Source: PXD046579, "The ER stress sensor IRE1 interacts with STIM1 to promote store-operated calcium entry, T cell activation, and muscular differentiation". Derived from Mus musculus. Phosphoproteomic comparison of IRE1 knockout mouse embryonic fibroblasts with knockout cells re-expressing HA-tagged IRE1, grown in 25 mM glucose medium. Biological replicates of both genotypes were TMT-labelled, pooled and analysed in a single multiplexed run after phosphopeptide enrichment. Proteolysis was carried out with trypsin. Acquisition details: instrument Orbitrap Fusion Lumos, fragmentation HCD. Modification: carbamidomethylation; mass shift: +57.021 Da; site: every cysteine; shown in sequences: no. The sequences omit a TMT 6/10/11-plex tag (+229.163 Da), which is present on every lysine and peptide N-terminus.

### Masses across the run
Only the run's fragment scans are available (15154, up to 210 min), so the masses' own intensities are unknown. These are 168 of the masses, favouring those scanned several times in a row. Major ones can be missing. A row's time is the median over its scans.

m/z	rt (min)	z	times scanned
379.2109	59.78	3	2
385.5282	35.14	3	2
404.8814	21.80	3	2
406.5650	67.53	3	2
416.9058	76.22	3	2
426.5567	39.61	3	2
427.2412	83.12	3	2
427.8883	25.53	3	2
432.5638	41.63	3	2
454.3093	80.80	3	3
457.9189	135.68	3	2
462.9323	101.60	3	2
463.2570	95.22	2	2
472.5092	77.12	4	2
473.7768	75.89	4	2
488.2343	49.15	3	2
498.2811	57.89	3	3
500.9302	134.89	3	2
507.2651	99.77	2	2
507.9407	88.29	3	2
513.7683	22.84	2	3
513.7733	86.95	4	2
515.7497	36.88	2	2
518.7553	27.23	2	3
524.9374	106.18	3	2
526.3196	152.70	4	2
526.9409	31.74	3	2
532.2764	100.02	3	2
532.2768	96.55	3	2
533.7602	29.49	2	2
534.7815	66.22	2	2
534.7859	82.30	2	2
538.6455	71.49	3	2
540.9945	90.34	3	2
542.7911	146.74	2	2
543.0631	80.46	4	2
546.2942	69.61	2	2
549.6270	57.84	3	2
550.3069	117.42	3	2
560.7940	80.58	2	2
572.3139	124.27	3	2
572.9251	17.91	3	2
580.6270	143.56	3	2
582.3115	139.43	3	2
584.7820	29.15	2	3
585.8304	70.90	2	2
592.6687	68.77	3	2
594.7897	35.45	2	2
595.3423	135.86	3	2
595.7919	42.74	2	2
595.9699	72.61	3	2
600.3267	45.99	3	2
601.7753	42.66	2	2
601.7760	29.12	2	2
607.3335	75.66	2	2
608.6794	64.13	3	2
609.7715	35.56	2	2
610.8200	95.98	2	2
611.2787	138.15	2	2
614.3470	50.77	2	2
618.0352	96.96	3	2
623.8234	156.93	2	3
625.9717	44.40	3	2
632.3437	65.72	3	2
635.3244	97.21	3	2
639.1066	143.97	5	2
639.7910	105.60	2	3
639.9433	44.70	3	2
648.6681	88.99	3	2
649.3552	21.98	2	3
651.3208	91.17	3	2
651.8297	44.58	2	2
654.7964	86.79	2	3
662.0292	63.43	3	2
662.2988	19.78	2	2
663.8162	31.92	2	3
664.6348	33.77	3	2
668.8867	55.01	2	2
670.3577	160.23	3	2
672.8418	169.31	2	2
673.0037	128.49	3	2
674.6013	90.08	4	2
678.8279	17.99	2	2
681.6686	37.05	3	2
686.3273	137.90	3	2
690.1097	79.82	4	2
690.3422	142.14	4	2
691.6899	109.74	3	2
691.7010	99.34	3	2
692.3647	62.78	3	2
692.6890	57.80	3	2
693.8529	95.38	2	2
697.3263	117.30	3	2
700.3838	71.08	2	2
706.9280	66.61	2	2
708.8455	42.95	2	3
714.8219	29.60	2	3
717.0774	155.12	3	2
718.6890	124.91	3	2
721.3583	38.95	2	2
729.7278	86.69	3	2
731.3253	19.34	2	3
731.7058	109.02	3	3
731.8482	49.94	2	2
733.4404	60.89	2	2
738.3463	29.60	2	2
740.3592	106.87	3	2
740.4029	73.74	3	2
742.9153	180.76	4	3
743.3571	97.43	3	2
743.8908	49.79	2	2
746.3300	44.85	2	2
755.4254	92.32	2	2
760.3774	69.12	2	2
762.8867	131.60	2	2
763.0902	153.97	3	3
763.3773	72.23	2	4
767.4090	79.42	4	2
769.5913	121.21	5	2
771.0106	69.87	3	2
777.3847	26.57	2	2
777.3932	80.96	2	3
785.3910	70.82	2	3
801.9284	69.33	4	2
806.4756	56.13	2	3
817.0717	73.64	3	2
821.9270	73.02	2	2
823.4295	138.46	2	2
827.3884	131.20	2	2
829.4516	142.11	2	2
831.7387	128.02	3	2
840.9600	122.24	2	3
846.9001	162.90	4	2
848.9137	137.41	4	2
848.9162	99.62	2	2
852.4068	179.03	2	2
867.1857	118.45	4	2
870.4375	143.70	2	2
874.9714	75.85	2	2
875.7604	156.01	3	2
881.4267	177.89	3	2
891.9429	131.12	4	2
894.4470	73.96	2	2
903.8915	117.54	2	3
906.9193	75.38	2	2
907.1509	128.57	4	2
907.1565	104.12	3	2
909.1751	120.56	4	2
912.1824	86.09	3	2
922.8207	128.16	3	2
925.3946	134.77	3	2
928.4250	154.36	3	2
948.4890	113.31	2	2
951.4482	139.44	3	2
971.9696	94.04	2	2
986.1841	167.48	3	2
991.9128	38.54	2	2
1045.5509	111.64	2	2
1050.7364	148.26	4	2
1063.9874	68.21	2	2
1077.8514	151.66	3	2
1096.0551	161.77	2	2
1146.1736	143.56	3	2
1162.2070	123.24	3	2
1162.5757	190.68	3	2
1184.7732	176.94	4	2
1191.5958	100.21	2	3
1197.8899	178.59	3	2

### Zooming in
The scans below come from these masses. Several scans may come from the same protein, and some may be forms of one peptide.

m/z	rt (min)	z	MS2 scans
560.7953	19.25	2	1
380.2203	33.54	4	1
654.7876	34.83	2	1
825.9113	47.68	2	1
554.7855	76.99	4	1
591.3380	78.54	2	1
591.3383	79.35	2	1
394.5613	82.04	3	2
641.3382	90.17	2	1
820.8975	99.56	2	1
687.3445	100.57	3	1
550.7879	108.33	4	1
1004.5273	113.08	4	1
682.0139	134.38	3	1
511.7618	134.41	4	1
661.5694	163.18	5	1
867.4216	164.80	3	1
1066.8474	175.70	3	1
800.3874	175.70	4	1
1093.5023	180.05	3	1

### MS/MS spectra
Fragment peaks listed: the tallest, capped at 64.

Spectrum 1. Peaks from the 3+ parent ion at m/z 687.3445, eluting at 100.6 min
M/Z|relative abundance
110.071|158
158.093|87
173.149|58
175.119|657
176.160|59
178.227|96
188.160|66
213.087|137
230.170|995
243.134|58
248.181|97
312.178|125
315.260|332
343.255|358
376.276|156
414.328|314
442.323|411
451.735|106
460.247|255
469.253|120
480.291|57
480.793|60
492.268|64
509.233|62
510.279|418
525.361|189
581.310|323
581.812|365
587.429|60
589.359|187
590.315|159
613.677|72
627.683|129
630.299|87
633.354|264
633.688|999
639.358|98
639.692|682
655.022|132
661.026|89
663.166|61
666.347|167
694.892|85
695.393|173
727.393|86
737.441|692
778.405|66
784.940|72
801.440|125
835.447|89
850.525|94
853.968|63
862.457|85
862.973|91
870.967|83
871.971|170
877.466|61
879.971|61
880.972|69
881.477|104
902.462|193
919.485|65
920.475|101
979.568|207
Likeliest peptide: IVM(ox)PDLEPSRS(ph)PTHR (confidence 0.90) / IVM(ox)PDLEPS(ph)RSPTHR (confidence 0.05)
Identified fragments for the leading candidate: 230.170: cleaved tag; 737.441: b5-CH4SO; 175.119: y1; 510.279: y4; 442.323: b2; 581.812: y10-H3PO4^2 iso1; 343.255: b1; 315.260: a1; 581.310: y10-H3PO4^2; 414.328: a2; 460.247: y8-H3PO4^2; 979.568: b7-CH4SO; 525.361: b3-CH4SO; 589.359: b3; 110.071: Imm-H; 801.440: b5; 312.178: y2; 850.525: b6-CH4SO; 630.299: y10^2; 158.093: y1-NH3; 919.485: y8-H3PO4; 492.268: y4-H2O; 509.233: y8^2

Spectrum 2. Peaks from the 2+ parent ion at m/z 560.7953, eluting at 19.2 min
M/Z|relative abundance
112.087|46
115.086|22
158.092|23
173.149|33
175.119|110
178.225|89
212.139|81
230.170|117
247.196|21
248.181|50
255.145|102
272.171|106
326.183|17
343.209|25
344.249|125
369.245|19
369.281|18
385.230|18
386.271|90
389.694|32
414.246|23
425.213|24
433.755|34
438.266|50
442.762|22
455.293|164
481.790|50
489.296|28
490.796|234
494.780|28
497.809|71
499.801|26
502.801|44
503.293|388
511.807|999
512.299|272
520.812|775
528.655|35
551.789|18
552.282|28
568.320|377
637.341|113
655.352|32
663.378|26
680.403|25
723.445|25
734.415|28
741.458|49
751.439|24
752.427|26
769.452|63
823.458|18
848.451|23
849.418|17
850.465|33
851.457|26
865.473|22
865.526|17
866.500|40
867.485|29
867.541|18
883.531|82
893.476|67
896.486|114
Likeliest peptide: RS(ph)PGAAPR (confidence 0.99)
Identified fragments: 511.807: precursor-H3PO4^2; 568.320: y6; 455.293: b2-H3PO4; 230.170: cleaved tag; 637.341: y7-H3PO4; 175.119: y1; 272.171: y2; 255.145: y2-NH3; 386.271: b1; 112.087: Imm-R-NH3; 389.694: b5^2; 552.282: precursor-NH3^2; 680.403: b5-H3PO4; 343.209: y3; 751.439: b6-H3PO4; 425.213: b6^2; 414.246: y4; 158.092: y1-NH3; 551.789: precursor-H2O^2; 326.183: y3-NH3; 849.418: b6

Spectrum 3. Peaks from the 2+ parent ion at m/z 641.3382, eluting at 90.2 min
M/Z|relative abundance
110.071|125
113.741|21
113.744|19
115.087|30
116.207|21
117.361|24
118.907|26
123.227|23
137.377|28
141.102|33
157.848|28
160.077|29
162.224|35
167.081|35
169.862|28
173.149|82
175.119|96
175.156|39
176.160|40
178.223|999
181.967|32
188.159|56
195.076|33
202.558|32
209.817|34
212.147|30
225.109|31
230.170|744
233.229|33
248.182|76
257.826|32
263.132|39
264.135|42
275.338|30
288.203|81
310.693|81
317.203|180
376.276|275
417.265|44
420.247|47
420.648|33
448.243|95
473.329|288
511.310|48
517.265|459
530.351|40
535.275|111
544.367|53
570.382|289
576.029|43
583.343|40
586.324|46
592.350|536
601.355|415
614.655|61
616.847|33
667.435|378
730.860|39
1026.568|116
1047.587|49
Likeliest peptide: SMS(ph)PPPK (confidence 0.99)
Identified fragments: 230.170: cleaved tag; 592.350: precursor-H3PO4^2; 517.265: b3-H3PO4; 667.435: y4; 570.382: y3; 473.329: y2; 376.276: y1; 317.203: b1; 448.243: b2; 420.247: a2

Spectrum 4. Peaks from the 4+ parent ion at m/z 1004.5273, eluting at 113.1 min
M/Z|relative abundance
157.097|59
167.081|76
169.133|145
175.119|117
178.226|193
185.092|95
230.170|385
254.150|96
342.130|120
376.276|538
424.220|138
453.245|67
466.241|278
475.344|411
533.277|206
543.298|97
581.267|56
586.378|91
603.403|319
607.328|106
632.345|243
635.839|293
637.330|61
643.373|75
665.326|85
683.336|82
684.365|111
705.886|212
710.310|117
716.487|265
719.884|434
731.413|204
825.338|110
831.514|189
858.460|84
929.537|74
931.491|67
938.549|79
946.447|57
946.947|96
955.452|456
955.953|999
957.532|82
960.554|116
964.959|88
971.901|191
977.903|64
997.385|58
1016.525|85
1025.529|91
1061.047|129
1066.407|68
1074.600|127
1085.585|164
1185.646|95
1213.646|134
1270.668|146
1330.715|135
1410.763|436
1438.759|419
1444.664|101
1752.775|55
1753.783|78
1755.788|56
Likeliest peptide: RQESQVQQGPAPPTQTSAPSPSPVGAQNEDLQVK (confidence 0.99)
Identified fragments: 376.276: y1; 1410.763: a11; 719.884: b11^2; 1438.759: b11; 475.344: y2; 230.170: cleaved tag; 603.403: y3; 635.839: b9^2; 716.487: y4; 831.514: y5; 1085.585: b7; 1270.668: b9; 424.220: internal-PPTQ; 1330.715: y10; 1213.646: b8; 1061.047: b18^2; 1074.600: y7; 960.554: y6; 684.365: b10^2; 607.328: b8^2; 543.298: b7^2; 254.150: internal-PVG; 1185.646: a8; 185.092: internal-PS; 1025.529: b17^2; 586.378: y3-NH3; 1016.525: b17-H2O^2; 858.460: b5; 957.532: b6; 167.081: internal-PS-H2O; 643.373: b3; 929.537: a6; 453.245: internal-PVGAQ; 931.491: b15^2; 157.097: internal-VG

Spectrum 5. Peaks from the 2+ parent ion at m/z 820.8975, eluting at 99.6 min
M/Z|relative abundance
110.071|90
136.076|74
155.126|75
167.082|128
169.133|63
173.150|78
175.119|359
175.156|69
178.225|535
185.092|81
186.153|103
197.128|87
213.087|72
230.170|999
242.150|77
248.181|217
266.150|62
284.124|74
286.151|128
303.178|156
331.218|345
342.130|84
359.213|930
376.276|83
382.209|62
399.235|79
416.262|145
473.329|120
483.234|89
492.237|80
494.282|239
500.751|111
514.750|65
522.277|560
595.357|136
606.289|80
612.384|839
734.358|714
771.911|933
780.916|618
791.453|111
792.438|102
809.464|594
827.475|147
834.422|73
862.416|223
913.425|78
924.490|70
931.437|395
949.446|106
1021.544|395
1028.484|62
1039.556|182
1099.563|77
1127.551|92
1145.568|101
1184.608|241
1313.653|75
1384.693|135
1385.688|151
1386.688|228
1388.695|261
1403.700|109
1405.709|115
Likeliest peptide: EYPDQS(ph)PVLQR (confidence 0.99)
Identified fragments: 230.170: cleaved tag; 771.911: precursor-H3PO4^2; 359.213: b1; 612.384: y5; 734.358: b4; 809.464: y7-H3PO4; 522.277: b2; 931.437: b6-H3PO4; 1021.544: y9-H3PO4; 175.119: y1; 331.218: a1; 1184.608: y10-H3PO4; 494.282: a2; 862.416: b5; 303.178: y2; 416.262: y3; 595.357: y5-NH3; 286.151: y2-NH3; 1127.551: b8-H3PO4; 197.128: internal-PV; 185.092: internal-PD-CO; 399.235: y3-NH3; 242.150: internal-LQ; 136.076: Imm-Y; 834.422: a5; 213.087: internal-PD; 924.490: y8-H3PO4; 169.133: internal-PV-CO; 1028.484: b7-H3PO4

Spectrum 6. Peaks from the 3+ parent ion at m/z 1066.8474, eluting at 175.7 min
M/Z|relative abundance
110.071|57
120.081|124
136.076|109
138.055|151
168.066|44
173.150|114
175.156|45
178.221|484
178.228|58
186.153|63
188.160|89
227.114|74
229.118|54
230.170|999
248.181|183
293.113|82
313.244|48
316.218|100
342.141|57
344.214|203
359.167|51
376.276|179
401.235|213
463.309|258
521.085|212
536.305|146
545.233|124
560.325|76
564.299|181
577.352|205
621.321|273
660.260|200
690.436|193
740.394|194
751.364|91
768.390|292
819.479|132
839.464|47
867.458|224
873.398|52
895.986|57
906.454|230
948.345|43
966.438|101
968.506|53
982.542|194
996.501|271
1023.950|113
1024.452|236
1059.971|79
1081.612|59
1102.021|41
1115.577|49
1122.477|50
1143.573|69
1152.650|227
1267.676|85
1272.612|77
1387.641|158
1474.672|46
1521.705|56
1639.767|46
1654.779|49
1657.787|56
Likeliest peptide: NGYGFVEFEDSRDADDAVYELNSK (confidence 0.99)
Identified fragments: 230.170: cleaved tag; 768.390: b5; 621.321: b4; 996.501: b7; 463.309: y2; 1024.452: b16^2 iso1; 906.454: y14^2; 1152.650: y8; 867.458: b6; 401.235: b2; 577.352: y3; 344.214: b1; 740.394: a5; 982.542: y6; 690.436: y4; 564.299: b3; 376.276: y1; 1387.641: b10; 536.305: a3; 819.479: y5; 120.081: Imm-F; 1023.950: b16^2; 136.076: Imm-Y; 966.438: b15^2; 316.218: a1; 751.364: b5-NH3; 1267.676: y9; 293.113: internal-YE; 1272.612: b9; 560.325: y3-NH3; 1143.573: b8; 1081.612: y7; 229.118: internal-VE; 968.506: a7; 873.398: b13^2; 359.167: internal-DSR; 1115.577: a8; 839.464: a6; 1474.672: b11; 1102.021: y17^2

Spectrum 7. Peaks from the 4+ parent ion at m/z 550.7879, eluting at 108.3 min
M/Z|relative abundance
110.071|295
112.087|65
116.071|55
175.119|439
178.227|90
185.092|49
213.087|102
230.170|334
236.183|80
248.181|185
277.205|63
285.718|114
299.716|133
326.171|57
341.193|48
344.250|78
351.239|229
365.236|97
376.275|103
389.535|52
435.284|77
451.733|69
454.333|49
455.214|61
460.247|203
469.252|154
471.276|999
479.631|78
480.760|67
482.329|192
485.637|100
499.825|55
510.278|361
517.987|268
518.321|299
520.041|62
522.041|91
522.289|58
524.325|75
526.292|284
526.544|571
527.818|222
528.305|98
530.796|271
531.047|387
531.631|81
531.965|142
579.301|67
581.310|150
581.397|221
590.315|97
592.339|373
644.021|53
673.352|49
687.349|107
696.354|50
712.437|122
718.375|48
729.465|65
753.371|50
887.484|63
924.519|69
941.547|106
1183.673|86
Against scan 1, this peptide measures about 140.11 Da heavier. Shared peaks include that scan's y1 and y4. Shifted by that mass: scan 1's b3 to 729.465 (b4 here), b5 to 941.547 (b6 here).
Likeliest peptide: RIVMPDLEPSRS(ph)PTHR (confidence 0.95)
Identified fragments: 471.276: b6^2; 526.544: precursor-H3PO4^4 iso1; 175.119: y1; 592.339: b8^2; 510.278: y4; 230.170: cleaved tag; 110.071: Imm-H; 526.292: precursor-H3PO4^4; 527.818: b7^2; 581.397: b3-NH3; 460.247: y8-H3PO4^2; 482.329: b2-NH3; 581.310: y10-H3PO4^2; 299.716: b3^2; 712.437: b4-NH3; 687.349: y12-H3PO4^2; 941.547: b6; 213.087: internal-PD; 365.236: b4^2; 1183.673: b8; 924.519: b6-NH3; 579.301: y5-H3PO4; 112.087: Imm-R-NH3; 729.465: b4; 455.214: internal-PDLE; 326.171: internal-PDL; 185.092: internal-PS; 341.193: internal-PSR

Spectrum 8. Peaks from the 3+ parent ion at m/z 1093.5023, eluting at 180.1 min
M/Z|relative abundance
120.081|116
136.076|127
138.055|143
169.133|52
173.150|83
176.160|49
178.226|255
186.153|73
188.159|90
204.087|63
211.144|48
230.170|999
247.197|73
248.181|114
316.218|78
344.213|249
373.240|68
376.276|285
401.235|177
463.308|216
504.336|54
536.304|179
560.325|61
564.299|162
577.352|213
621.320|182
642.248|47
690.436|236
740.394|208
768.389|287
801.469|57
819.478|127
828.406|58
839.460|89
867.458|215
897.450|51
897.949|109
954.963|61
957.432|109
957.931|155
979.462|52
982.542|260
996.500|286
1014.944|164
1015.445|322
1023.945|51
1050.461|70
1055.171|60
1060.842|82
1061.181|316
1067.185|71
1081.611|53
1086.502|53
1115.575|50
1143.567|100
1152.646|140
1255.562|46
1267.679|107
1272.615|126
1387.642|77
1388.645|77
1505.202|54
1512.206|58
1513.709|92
Against scan 6, the neutral mass is about 79.96 Da heavier. The peaks in common include that scan's y2, y3, y4, y5, y6, y7, y8 and y9.
Likeliest peptide: NGYGFVEFEDS(ph)RDADDAVYELNSK (confidence 0.99)
Identified fragments: 230.170: cleaved tag; 1015.445: b16-H3PO4^2 iso1; 768.389: b5; 996.500: b7; 376.276: y1; 982.542: y6; 344.213: b1; 690.436: y4; 463.308: y2; 867.458: b6; 577.352: y3; 740.394: a5; 621.320: b4; 536.304: a3; 401.235: b2; 1014.944: b16-H3PO4^2; 564.299: b3; 957.931: b15-H3PO4^2 iso1; 1152.646: y8; 136.076: Imm-Y; 819.478: y5; 1272.615: b9; 120.081: Imm-F; 957.432: b15-H3PO4^2; 897.949: y14-H3PO4^2 iso1; 1267.679: y9; 1143.567: b8; 839.460: a6; 1060.842: precursor-H3PO4^3; 316.218: a1; 1388.645: b10 iso1; 1387.642: b10; 1050.461: b17-H3PO4^2; 373.240: a2; 560.325: y3-NH3; 954.963: y15-H3PO4^2; 801.469: y5-H2O; 1081.611: y7; 897.450: y14-H3PO4^2; 1115.575: a8

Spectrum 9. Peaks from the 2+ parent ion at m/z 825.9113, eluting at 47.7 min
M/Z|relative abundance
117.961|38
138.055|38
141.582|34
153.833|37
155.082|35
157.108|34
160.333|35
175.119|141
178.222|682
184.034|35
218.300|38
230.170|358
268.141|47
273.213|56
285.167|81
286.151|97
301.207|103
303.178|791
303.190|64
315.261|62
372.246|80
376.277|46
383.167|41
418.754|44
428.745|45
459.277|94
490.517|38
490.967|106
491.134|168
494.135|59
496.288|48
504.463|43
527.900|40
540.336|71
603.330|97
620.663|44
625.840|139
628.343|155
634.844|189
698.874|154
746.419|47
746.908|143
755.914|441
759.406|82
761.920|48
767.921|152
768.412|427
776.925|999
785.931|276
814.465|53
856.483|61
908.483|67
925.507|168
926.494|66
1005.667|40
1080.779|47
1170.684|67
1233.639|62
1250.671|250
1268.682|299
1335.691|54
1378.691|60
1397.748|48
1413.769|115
Likeliest peptide: AASSGPRS(ph)PLDQR (confidence 0.99)
Identified fragments: 776.925: precursor-H3PO4^2; 303.178: y2; 230.170: cleaved tag; 1250.671: b11-H3PO4; 925.507: b8-H3PO4; 628.343: y5; 175.119: y1; 625.840: b11-H3PO4^2; 301.207: b1; 286.151: y2-NH3; 603.330: b5; 459.277: b3; 285.167: y2-H2O; 372.246: b2; 856.483: b7; 273.213: a1; 428.745: b7^2; 157.108: y1-H2O

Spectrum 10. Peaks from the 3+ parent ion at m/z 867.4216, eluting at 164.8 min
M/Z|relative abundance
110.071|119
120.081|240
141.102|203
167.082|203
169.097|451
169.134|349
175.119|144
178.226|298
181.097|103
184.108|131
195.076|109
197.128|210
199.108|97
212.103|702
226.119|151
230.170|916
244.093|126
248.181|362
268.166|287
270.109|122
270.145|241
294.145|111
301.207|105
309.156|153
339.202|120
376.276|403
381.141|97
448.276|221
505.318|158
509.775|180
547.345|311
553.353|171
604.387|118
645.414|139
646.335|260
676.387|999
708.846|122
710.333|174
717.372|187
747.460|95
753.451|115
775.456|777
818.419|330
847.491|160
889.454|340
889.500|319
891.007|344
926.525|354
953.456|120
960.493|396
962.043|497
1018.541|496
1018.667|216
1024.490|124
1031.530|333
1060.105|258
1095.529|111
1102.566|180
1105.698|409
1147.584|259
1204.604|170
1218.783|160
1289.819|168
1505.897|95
Likeliest peptide: AFVEVNEEGTEAAAATAGMM(ox)TVR (confidence 0.50) / AFVEVNEEGTEAAAATAGM(ox)MTVR (confidence 0.45)
Identified fragments for the leading candidate: 676.387: b4; 230.170: cleaved tag; 775.456: b5; 1018.541: b7; 960.493: y10-CH4SO; 889.454: y9-CH4SO; 1031.530: y11-CH4SO; 818.419: y8-CH4SO; 889.500: b6; 547.345: b3; 646.335: y6-CH4SO; 1147.584: b8; 120.081: Imm-F; 448.276: b2; 717.372: y7-CH4SO; 1102.566: y12-CH4SO; 710.333: y6; 1204.604: b9; 175.119: y1; 1024.490: y10; 953.456: y9; 1095.529: y11; 301.207: b1; 747.460: a5

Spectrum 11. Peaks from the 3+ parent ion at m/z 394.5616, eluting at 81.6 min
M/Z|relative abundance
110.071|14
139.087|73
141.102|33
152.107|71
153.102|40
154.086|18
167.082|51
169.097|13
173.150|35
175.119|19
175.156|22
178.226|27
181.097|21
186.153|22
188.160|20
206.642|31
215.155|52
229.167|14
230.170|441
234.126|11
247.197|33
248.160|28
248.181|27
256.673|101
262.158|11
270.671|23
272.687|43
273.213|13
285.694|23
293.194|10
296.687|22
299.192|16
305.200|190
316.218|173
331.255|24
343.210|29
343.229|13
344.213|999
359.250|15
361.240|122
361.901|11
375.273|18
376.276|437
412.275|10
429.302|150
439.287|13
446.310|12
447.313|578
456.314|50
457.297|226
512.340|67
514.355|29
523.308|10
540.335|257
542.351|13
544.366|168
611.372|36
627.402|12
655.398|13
Likeliest peptide: AGVT(ph)APK (confidence 0.80) / AGVT(ph)PAK (confidence 0.15)
Identified fragments for the leading candidate: 230.170: cleaved tag; 376.276: y1; 540.335: b4-H3PO4; 457.297: b3; 544.366: y3; 429.302: a3; 272.687: y3^2; 611.372: b5-H3PO4; 359.250: y1-NH3; 439.287: b3-H2O; 273.213: a1; 627.402: y4-H3PO4; 361.901: precursor-H3PO4^3

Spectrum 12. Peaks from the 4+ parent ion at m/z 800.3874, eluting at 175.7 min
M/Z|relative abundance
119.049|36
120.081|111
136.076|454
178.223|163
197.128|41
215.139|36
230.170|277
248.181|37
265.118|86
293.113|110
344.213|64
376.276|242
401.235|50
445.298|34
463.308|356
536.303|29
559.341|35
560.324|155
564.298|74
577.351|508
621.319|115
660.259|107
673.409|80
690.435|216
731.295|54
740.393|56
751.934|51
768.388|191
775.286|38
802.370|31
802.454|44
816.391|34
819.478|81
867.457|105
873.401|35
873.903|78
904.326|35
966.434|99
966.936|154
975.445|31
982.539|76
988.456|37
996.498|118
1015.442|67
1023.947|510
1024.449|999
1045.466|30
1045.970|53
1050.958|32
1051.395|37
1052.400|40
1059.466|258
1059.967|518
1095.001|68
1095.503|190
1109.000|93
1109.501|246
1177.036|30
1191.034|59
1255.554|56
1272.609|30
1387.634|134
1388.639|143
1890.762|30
The same neutral mass as scan 6, at another charge and at about the same time. Recurring here: scan 6's b15^2, b16^2, y1, y2, y3, y4, y5 and y6.
Likeliest peptide: NGYGFVEFEDSRDADDAVYELNSK (confidence 0.99)
Identified fragments: 1024.449: b16^2 iso1; 1059.967: b17^2 iso1; 1023.947: b16^2; 577.351: y3; 136.076: Imm-Y; 463.308: y2; 230.170: cleaved tag; 1059.466: b17^2; 376.276: y1; 690.435: y4; 768.388: b5; 560.324: y3-NH3; 966.936: b15^2 iso1; 1388.639: b10 iso1; 1387.634: b10; 996.498: b7; 621.319: b4; 120.081: Imm-F; 293.113: internal-YE; 867.457: b6; 966.434: b15^2; 1109.000: b18^2; 265.118: internal-YE-CO; 819.478: y5; 673.409: y4-NH3; 982.539: y6; 564.298: b3; 1015.442: b16-NH3^2; 344.213: b1; 740.393: a5; 401.235: b2; 802.454: y5-NH3; 559.341: y3-H2O; 873.401: b13^2; 445.298: y2-H2O; 1050.958: b17-NH3^2; 1272.609: b9; 536.303: a3

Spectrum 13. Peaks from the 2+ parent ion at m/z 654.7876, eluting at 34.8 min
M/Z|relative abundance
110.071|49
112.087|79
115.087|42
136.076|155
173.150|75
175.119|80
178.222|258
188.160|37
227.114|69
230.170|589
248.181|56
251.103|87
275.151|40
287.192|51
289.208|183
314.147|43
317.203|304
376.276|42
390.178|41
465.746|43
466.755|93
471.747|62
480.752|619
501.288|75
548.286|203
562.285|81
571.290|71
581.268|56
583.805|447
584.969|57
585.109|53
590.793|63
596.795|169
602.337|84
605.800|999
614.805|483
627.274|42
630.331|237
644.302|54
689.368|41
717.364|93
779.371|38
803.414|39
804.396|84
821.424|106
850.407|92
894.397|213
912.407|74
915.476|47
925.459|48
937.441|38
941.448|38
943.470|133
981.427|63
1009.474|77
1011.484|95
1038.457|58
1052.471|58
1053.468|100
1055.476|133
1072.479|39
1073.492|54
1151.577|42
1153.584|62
Likeliest peptide: SPSESSRYS(ph) (confidence 0.98)
Identified fragments: 605.800: precursor-H3PO4^2; 480.752: b7^2; 230.170: cleaved tag; 317.203: b1; 630.331: b4; 894.397: y8-H3PO4; 289.208: a1; 136.076: Imm-Y; 943.470: b7-NH3; 717.364: b5; 251.103: y2-H3PO4; 602.337: a4; 804.396: b6; 562.285: b8^2; 112.087: Imm-R-NH3; 501.288: b3; 471.747: b7-H2O^2; 581.268: y5-H3PO4; 644.302: internal-PSESSR; 689.368: a5

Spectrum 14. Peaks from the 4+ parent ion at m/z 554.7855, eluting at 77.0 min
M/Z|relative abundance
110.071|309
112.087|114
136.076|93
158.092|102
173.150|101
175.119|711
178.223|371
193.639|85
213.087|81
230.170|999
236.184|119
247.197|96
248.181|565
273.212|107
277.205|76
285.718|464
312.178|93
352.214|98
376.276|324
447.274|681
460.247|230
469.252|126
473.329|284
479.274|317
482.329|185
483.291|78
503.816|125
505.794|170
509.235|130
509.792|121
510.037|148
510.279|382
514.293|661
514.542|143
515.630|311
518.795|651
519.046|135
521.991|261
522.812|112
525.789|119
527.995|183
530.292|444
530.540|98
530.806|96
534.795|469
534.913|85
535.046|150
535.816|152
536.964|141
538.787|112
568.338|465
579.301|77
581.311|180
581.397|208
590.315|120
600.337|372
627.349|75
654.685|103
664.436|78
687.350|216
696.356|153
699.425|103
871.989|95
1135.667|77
Relative to scan 7, the neutral mass is about 15.99 Da heavier. The peaks in common include scan 7's y1 and y4. Moved by the same mass, divided by the ion's charge: that scan's b6^2 to 479.274, b7^2 to 535.816, b8^2 to 600.337.
Likeliest peptide: RIVM(ox)PDLEPSRS(ph)PTHR (confidence 0.95)
Identified fragments: 230.170: cleaved tag; 175.119: y1; 530.292: precursor-H3PO4^4; 510.279: y4; 600.337: b8^2; 479.274: b6^2; 110.071: Imm-H; 460.247: y8-H3PO4^2; 687.350: y12-H3PO4^2; 581.397: b3-NH3; 482.329: b2-NH3; 581.311: y10-H3PO4^2; 535.816: b7^2; 509.235: y8^2; 112.087: Imm-R-NH3; 538.787: precursor-CH4SO^4; 158.092: y1-NH3; 530.540: precursor-H3PO4^4 iso1; 312.178: y2; 193.639: b1^2; 1135.667: b8-CH4SO; 579.301: y5-H3PO4

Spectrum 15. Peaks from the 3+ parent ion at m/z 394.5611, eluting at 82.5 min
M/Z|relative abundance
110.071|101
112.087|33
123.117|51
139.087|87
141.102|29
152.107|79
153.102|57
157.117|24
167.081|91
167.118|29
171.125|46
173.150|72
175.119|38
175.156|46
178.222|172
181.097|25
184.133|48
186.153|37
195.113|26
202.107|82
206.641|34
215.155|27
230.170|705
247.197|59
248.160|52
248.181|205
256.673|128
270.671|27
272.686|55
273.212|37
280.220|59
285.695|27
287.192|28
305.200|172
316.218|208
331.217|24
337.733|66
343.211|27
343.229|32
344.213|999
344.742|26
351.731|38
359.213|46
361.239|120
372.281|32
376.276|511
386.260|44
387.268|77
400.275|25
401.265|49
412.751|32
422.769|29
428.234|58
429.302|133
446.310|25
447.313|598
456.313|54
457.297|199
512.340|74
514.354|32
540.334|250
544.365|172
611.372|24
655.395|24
Likeliest peptide: AGVT(ph)APK (confidence 0.75) / AGVT(ph)PAK (confidence 0.15)
Identified fragments for the leading candidate: 230.170: cleaved tag; 376.276: y1; 540.334: b4-H3PO4; 457.297: b3; 544.365: y3; 429.302: a3; 272.686: y3^2; 273.212: a1; 611.372: b5-H3PO4

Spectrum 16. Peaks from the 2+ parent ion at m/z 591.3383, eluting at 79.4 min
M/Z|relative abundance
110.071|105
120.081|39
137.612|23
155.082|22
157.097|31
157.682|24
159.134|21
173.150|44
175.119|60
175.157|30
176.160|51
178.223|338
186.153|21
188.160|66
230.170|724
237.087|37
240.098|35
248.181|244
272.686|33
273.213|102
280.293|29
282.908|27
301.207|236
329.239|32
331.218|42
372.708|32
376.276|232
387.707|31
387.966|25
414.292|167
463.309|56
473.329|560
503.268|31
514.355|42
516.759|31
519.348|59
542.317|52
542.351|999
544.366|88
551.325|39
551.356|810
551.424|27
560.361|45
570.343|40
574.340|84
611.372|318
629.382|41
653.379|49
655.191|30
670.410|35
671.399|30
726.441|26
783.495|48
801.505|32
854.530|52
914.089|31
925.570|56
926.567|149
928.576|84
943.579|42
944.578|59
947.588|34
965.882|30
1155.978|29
Likeliest peptide: AGVT(ph)APK (confidence 0.98)
Identified fragments: 542.351: precursor-H3PO4^2; 230.170: cleaved tag; 473.329: y2; 611.372: b5-H3PO4; 301.207: b1; 376.276: y1; 273.213: a1; 544.366: y3; 783.495: y6-H3PO4

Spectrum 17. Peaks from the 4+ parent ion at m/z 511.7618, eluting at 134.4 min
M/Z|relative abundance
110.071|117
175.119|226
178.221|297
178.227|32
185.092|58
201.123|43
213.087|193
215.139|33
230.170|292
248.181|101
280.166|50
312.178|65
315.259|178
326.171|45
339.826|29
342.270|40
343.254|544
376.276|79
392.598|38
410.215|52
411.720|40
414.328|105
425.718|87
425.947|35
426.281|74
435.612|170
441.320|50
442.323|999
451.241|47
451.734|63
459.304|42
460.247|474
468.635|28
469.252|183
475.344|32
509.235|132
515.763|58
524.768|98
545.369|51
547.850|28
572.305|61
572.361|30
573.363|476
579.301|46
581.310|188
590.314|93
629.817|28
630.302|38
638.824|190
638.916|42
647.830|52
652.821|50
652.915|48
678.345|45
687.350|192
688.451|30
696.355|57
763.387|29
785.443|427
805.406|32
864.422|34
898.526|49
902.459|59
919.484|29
Relative to scan 1, the neutral mass is about 15.99 Da lighter. The peaks in common include that scan's b1, b2, y1, y2, y8^2 and y10^2. Shifted by that mass: that scan's b3 to 573.363, b5 to 785.443.
Likeliest peptide: IVMPDLEPSRS(ph)PTHR (confidence 0.65) / IVMPDLEPSRSPT(ph)HR (confidence 0.30) / IVMPDLEPS(ph)RSPTHR (confidence 0.05)
Identified fragments for the leading candidate: 442.323: b2; 343.254: b1; 573.363: b3; 460.247: y8-H3PO4^2; 785.443: b5; 230.170: cleaved tag; 175.119: y1; 213.087: internal-PD; 687.350: y12-H3PO4^2; 638.824: y11-H3PO4^2; 581.310: y10-H3PO4^2; 315.259: a1; 509.235: y8^2; 110.071: Imm-H; 414.328: a2; 524.768: y9-H3PO4^2; 312.178: y2; 185.092: internal-PS; 545.369: a3; 898.526: b6; 579.301: y5-H3PO4; 326.171: internal-PDL; 411.720: y7-H3PO4^2; 630.302: y10^2; 339.826: y8^3; 919.484: y8-H3PO4

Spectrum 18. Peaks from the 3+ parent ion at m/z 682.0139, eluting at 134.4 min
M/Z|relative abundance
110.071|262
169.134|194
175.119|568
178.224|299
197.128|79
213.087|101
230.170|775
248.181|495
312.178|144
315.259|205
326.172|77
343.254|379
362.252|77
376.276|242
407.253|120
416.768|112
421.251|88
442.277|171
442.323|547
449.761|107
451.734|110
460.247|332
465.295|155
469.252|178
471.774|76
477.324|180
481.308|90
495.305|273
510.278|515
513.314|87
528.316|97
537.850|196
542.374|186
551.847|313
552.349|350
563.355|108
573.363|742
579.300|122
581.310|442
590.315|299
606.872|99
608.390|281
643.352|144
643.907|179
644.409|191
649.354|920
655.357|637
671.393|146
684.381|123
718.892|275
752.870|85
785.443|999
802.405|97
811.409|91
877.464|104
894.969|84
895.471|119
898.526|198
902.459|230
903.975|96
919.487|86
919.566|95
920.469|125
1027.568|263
Against scan 1, this peptide measures about 15.99 Da lighter. Shared peaks include scan 1's b1, b2, y1, y2 and y4. Shifted by that mass: that scan's b3 to 573.363, b5 to 785.443.
Likeliest peptide: IVMPDLEPSRS(ph)PTHR (confidence 0.99)
Identified fragments: 785.443: b5; 649.354: precursor-H3PO4^3; 230.170: cleaved tag; 573.363: b3; 175.119: y1; 442.323: b2; 510.278: y4; 581.310: y10-H3PO4^2; 343.254: b1; 460.247: y8-H3PO4^2; 718.892: b11-H3PO4^2; 1027.568: b7; 110.071: Imm-H; 315.259: a1; 898.526: b6; 312.178: y2; 684.381: b10^2; 579.300: y5-H3PO4; 213.087: internal-PD; 802.405: y14-H3PO4^2; 919.487: y8-H3PO4; 752.870: y13-H3PO4^2; 326.172: internal-PDL

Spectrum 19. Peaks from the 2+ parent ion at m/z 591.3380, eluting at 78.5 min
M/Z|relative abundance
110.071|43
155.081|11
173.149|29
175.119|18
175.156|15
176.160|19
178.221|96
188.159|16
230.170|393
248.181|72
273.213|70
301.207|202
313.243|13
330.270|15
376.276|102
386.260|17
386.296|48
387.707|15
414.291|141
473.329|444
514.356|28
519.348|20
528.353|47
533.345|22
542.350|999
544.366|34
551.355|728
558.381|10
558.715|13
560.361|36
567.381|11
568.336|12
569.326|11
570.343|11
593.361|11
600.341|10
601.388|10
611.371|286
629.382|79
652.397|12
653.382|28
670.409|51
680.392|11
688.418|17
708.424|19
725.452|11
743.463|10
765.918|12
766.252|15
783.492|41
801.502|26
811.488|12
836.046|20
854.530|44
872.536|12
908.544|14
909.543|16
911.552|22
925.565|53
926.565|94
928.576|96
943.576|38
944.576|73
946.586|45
Same precursor as scan 16. The peaks in common include that scan's b1, y1, y2 and y3.
Likeliest peptide: AGVT(ph)APK (confidence 0.98)
Identified fragments: 542.350: precursor-H3PO4^2; 473.329: y2; 230.170: cleaved tag; 611.371: b5-H3PO4; 301.207: b1; 376.276: y1; 273.213: a1; 783.492: y6-H3PO4; 544.366: y3; 708.424: b6-H3PO4

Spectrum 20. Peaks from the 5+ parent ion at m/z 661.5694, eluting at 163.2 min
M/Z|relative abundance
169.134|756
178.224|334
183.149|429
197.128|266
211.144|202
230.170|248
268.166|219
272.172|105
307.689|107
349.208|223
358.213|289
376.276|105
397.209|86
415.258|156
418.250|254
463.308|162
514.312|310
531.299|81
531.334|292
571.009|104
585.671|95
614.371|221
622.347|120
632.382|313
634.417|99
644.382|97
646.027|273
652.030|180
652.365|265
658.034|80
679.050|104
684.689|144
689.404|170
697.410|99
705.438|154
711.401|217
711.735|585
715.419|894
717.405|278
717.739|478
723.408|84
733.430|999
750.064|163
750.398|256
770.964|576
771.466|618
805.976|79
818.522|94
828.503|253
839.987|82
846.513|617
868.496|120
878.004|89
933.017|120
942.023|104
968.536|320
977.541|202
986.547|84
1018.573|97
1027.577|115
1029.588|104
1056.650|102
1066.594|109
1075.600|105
Likeliest peptide: STLTTLPLPVAEGSS(ph)PGKAEAEKPR (confidence 0.80) / STLTTLPLPVAEGS(ph)SPGKAEAEKPR (confidence 0.20)
Identified fragments for the leading candidate: 733.430: b5; 715.419: b5-H2O; 771.466: y10^2 iso1; 846.513: b6; 770.964: y10^2; 632.382: b4; 514.312: y10^3; 531.334: b3; 750.398: y17^3 iso1; 418.250: b2; 828.503: b6-H2O; 230.170: cleaved tag; 614.371: b4-H2O; 268.166: internal-PVA; 977.541: y15-H3PO4^2; 750.064: y17^3; 415.258: y5^2; 705.438: a5; 684.689: y15^3; 1075.600: y17-H3PO4^2; 272.172: y2; 942.023: y14-H3PO4^2; 1029.588: y7; 1056.650: b8; 818.522: a6; 397.209: internal-PVAE

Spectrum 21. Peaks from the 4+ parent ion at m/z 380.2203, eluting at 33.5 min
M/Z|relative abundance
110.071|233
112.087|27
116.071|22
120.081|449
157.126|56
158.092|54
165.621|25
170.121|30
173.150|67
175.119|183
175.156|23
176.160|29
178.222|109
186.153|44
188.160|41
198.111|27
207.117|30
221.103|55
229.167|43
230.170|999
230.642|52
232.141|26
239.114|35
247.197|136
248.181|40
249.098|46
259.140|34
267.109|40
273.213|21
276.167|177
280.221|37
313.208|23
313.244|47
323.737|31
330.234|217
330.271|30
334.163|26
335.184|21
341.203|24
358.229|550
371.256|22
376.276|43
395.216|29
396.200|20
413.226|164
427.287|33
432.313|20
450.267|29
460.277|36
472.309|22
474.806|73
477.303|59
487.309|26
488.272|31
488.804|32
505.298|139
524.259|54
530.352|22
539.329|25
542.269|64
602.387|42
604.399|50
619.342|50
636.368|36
Likeliest peptide: QFNKEHTR (confidence 0.99)
Identified fragments: 230.170: cleaved tag; 358.229: b1; 120.081: Imm-F; 110.071: Imm-H; 330.234: a1; 175.119: y1; 276.167: y2; 413.226: y3; 505.298: b2; 542.269: y4; 477.303: a2; 221.103: internal-HT-H2O; 524.259: y4-H2O; 158.092: y1-NH3; 619.342: b3; 249.098: internal-EH-H2O; 267.109: internal-EH; 239.114: internal-HT; 259.140: y2-NH3; 488.804: b4^2; 488.272: b2-NH3; 207.117: y3^2; 450.267: y5^2; 395.216: y3-H2O; 112.087: Imm-R-NH3; 198.111: y3-H2O^2; 487.309: internal-KE; 472.309: internal-NK; 396.200: y3-NH3

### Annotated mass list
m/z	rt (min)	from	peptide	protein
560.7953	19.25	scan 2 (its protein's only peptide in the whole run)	RS(ph)PGAAPR	Gcfc2 (rests on one peptide)
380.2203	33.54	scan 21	QFNKEHTR	Serpinb6
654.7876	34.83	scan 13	SPSESSRYS(ph)	Nktr
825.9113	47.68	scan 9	AASSGPRS(ph)PLDQR	Chd1
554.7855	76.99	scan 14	RIVM(ox)PDLEPSRS(ph)PTHR	Nktr
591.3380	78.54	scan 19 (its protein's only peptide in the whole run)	AGVT(ph)APK	Ankle2 (rests on one peptide)
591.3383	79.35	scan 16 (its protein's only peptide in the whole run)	AGVT(ph)APK	Ankle2 (rests on one peptide)
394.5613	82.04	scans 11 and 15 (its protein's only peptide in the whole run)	AGVT(ph)APK (uncertain)	Ankle2, if the peptide is right (rests on one peptide)
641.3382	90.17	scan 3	SMS(ph)PPPK	Srsf6
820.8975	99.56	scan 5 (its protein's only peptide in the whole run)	EYPDQS(ph)PVLQR	Ripk1 (rests on one peptide)
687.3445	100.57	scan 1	IVM(ox)PDLEPSRS(ph)PTHR (site uncertain)	Nktr
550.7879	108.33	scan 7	RIVMPDLEPSRS(ph)PTHR	Nktr
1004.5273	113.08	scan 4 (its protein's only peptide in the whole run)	RQESQVQQGPAPPTQTSAPSPSPVGAQNEDLQVK	Gle1 (rests on one peptide)
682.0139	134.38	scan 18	IVMPDLEPSRS(ph)PTHR	Nktr
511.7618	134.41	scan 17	IVMPDLEPSRS(ph)PTHR (site uncertain)	Nktr
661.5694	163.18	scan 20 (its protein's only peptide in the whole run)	STLTTLPLPVAEGSS(ph)PGKAEAEKPR (site uncertain)	Macir (rests on one peptide)
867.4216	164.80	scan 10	AFVEVNEEGTEAAAATAGMM(ox)TVR (site uncertain)	Serpinb6
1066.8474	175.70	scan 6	NGYGFVEFEDSRDADDAVYELNSK	Srsf6
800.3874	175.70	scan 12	NGYGFVEFEDSRDADDAVYELNSK	Srsf6
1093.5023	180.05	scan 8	NGYGFVEFEDS(ph)RDADDAVYELNSK	Srsf6

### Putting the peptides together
- Scans 1, 7, 13, 14, 17 and 18: 3 peptides of NK-tumor recognition protein (Nktr, P30415). These scans cover residues 459-474 and 1445-1453 of its 1453 residues.
- Scans 3, 6, 8 and 12: 2 peptides of Serine/arginine-rich splicing factor 6 (Srsf6, Q3TWW8). These scans cover residues 35-58 and 314-320 of its 339 residues.
- Scans 10 and 21: 2 peptides of Serpin B6 (Serpinb6, Q60854). These scans cover residues 178-185 and 321-343 of its 378 residues.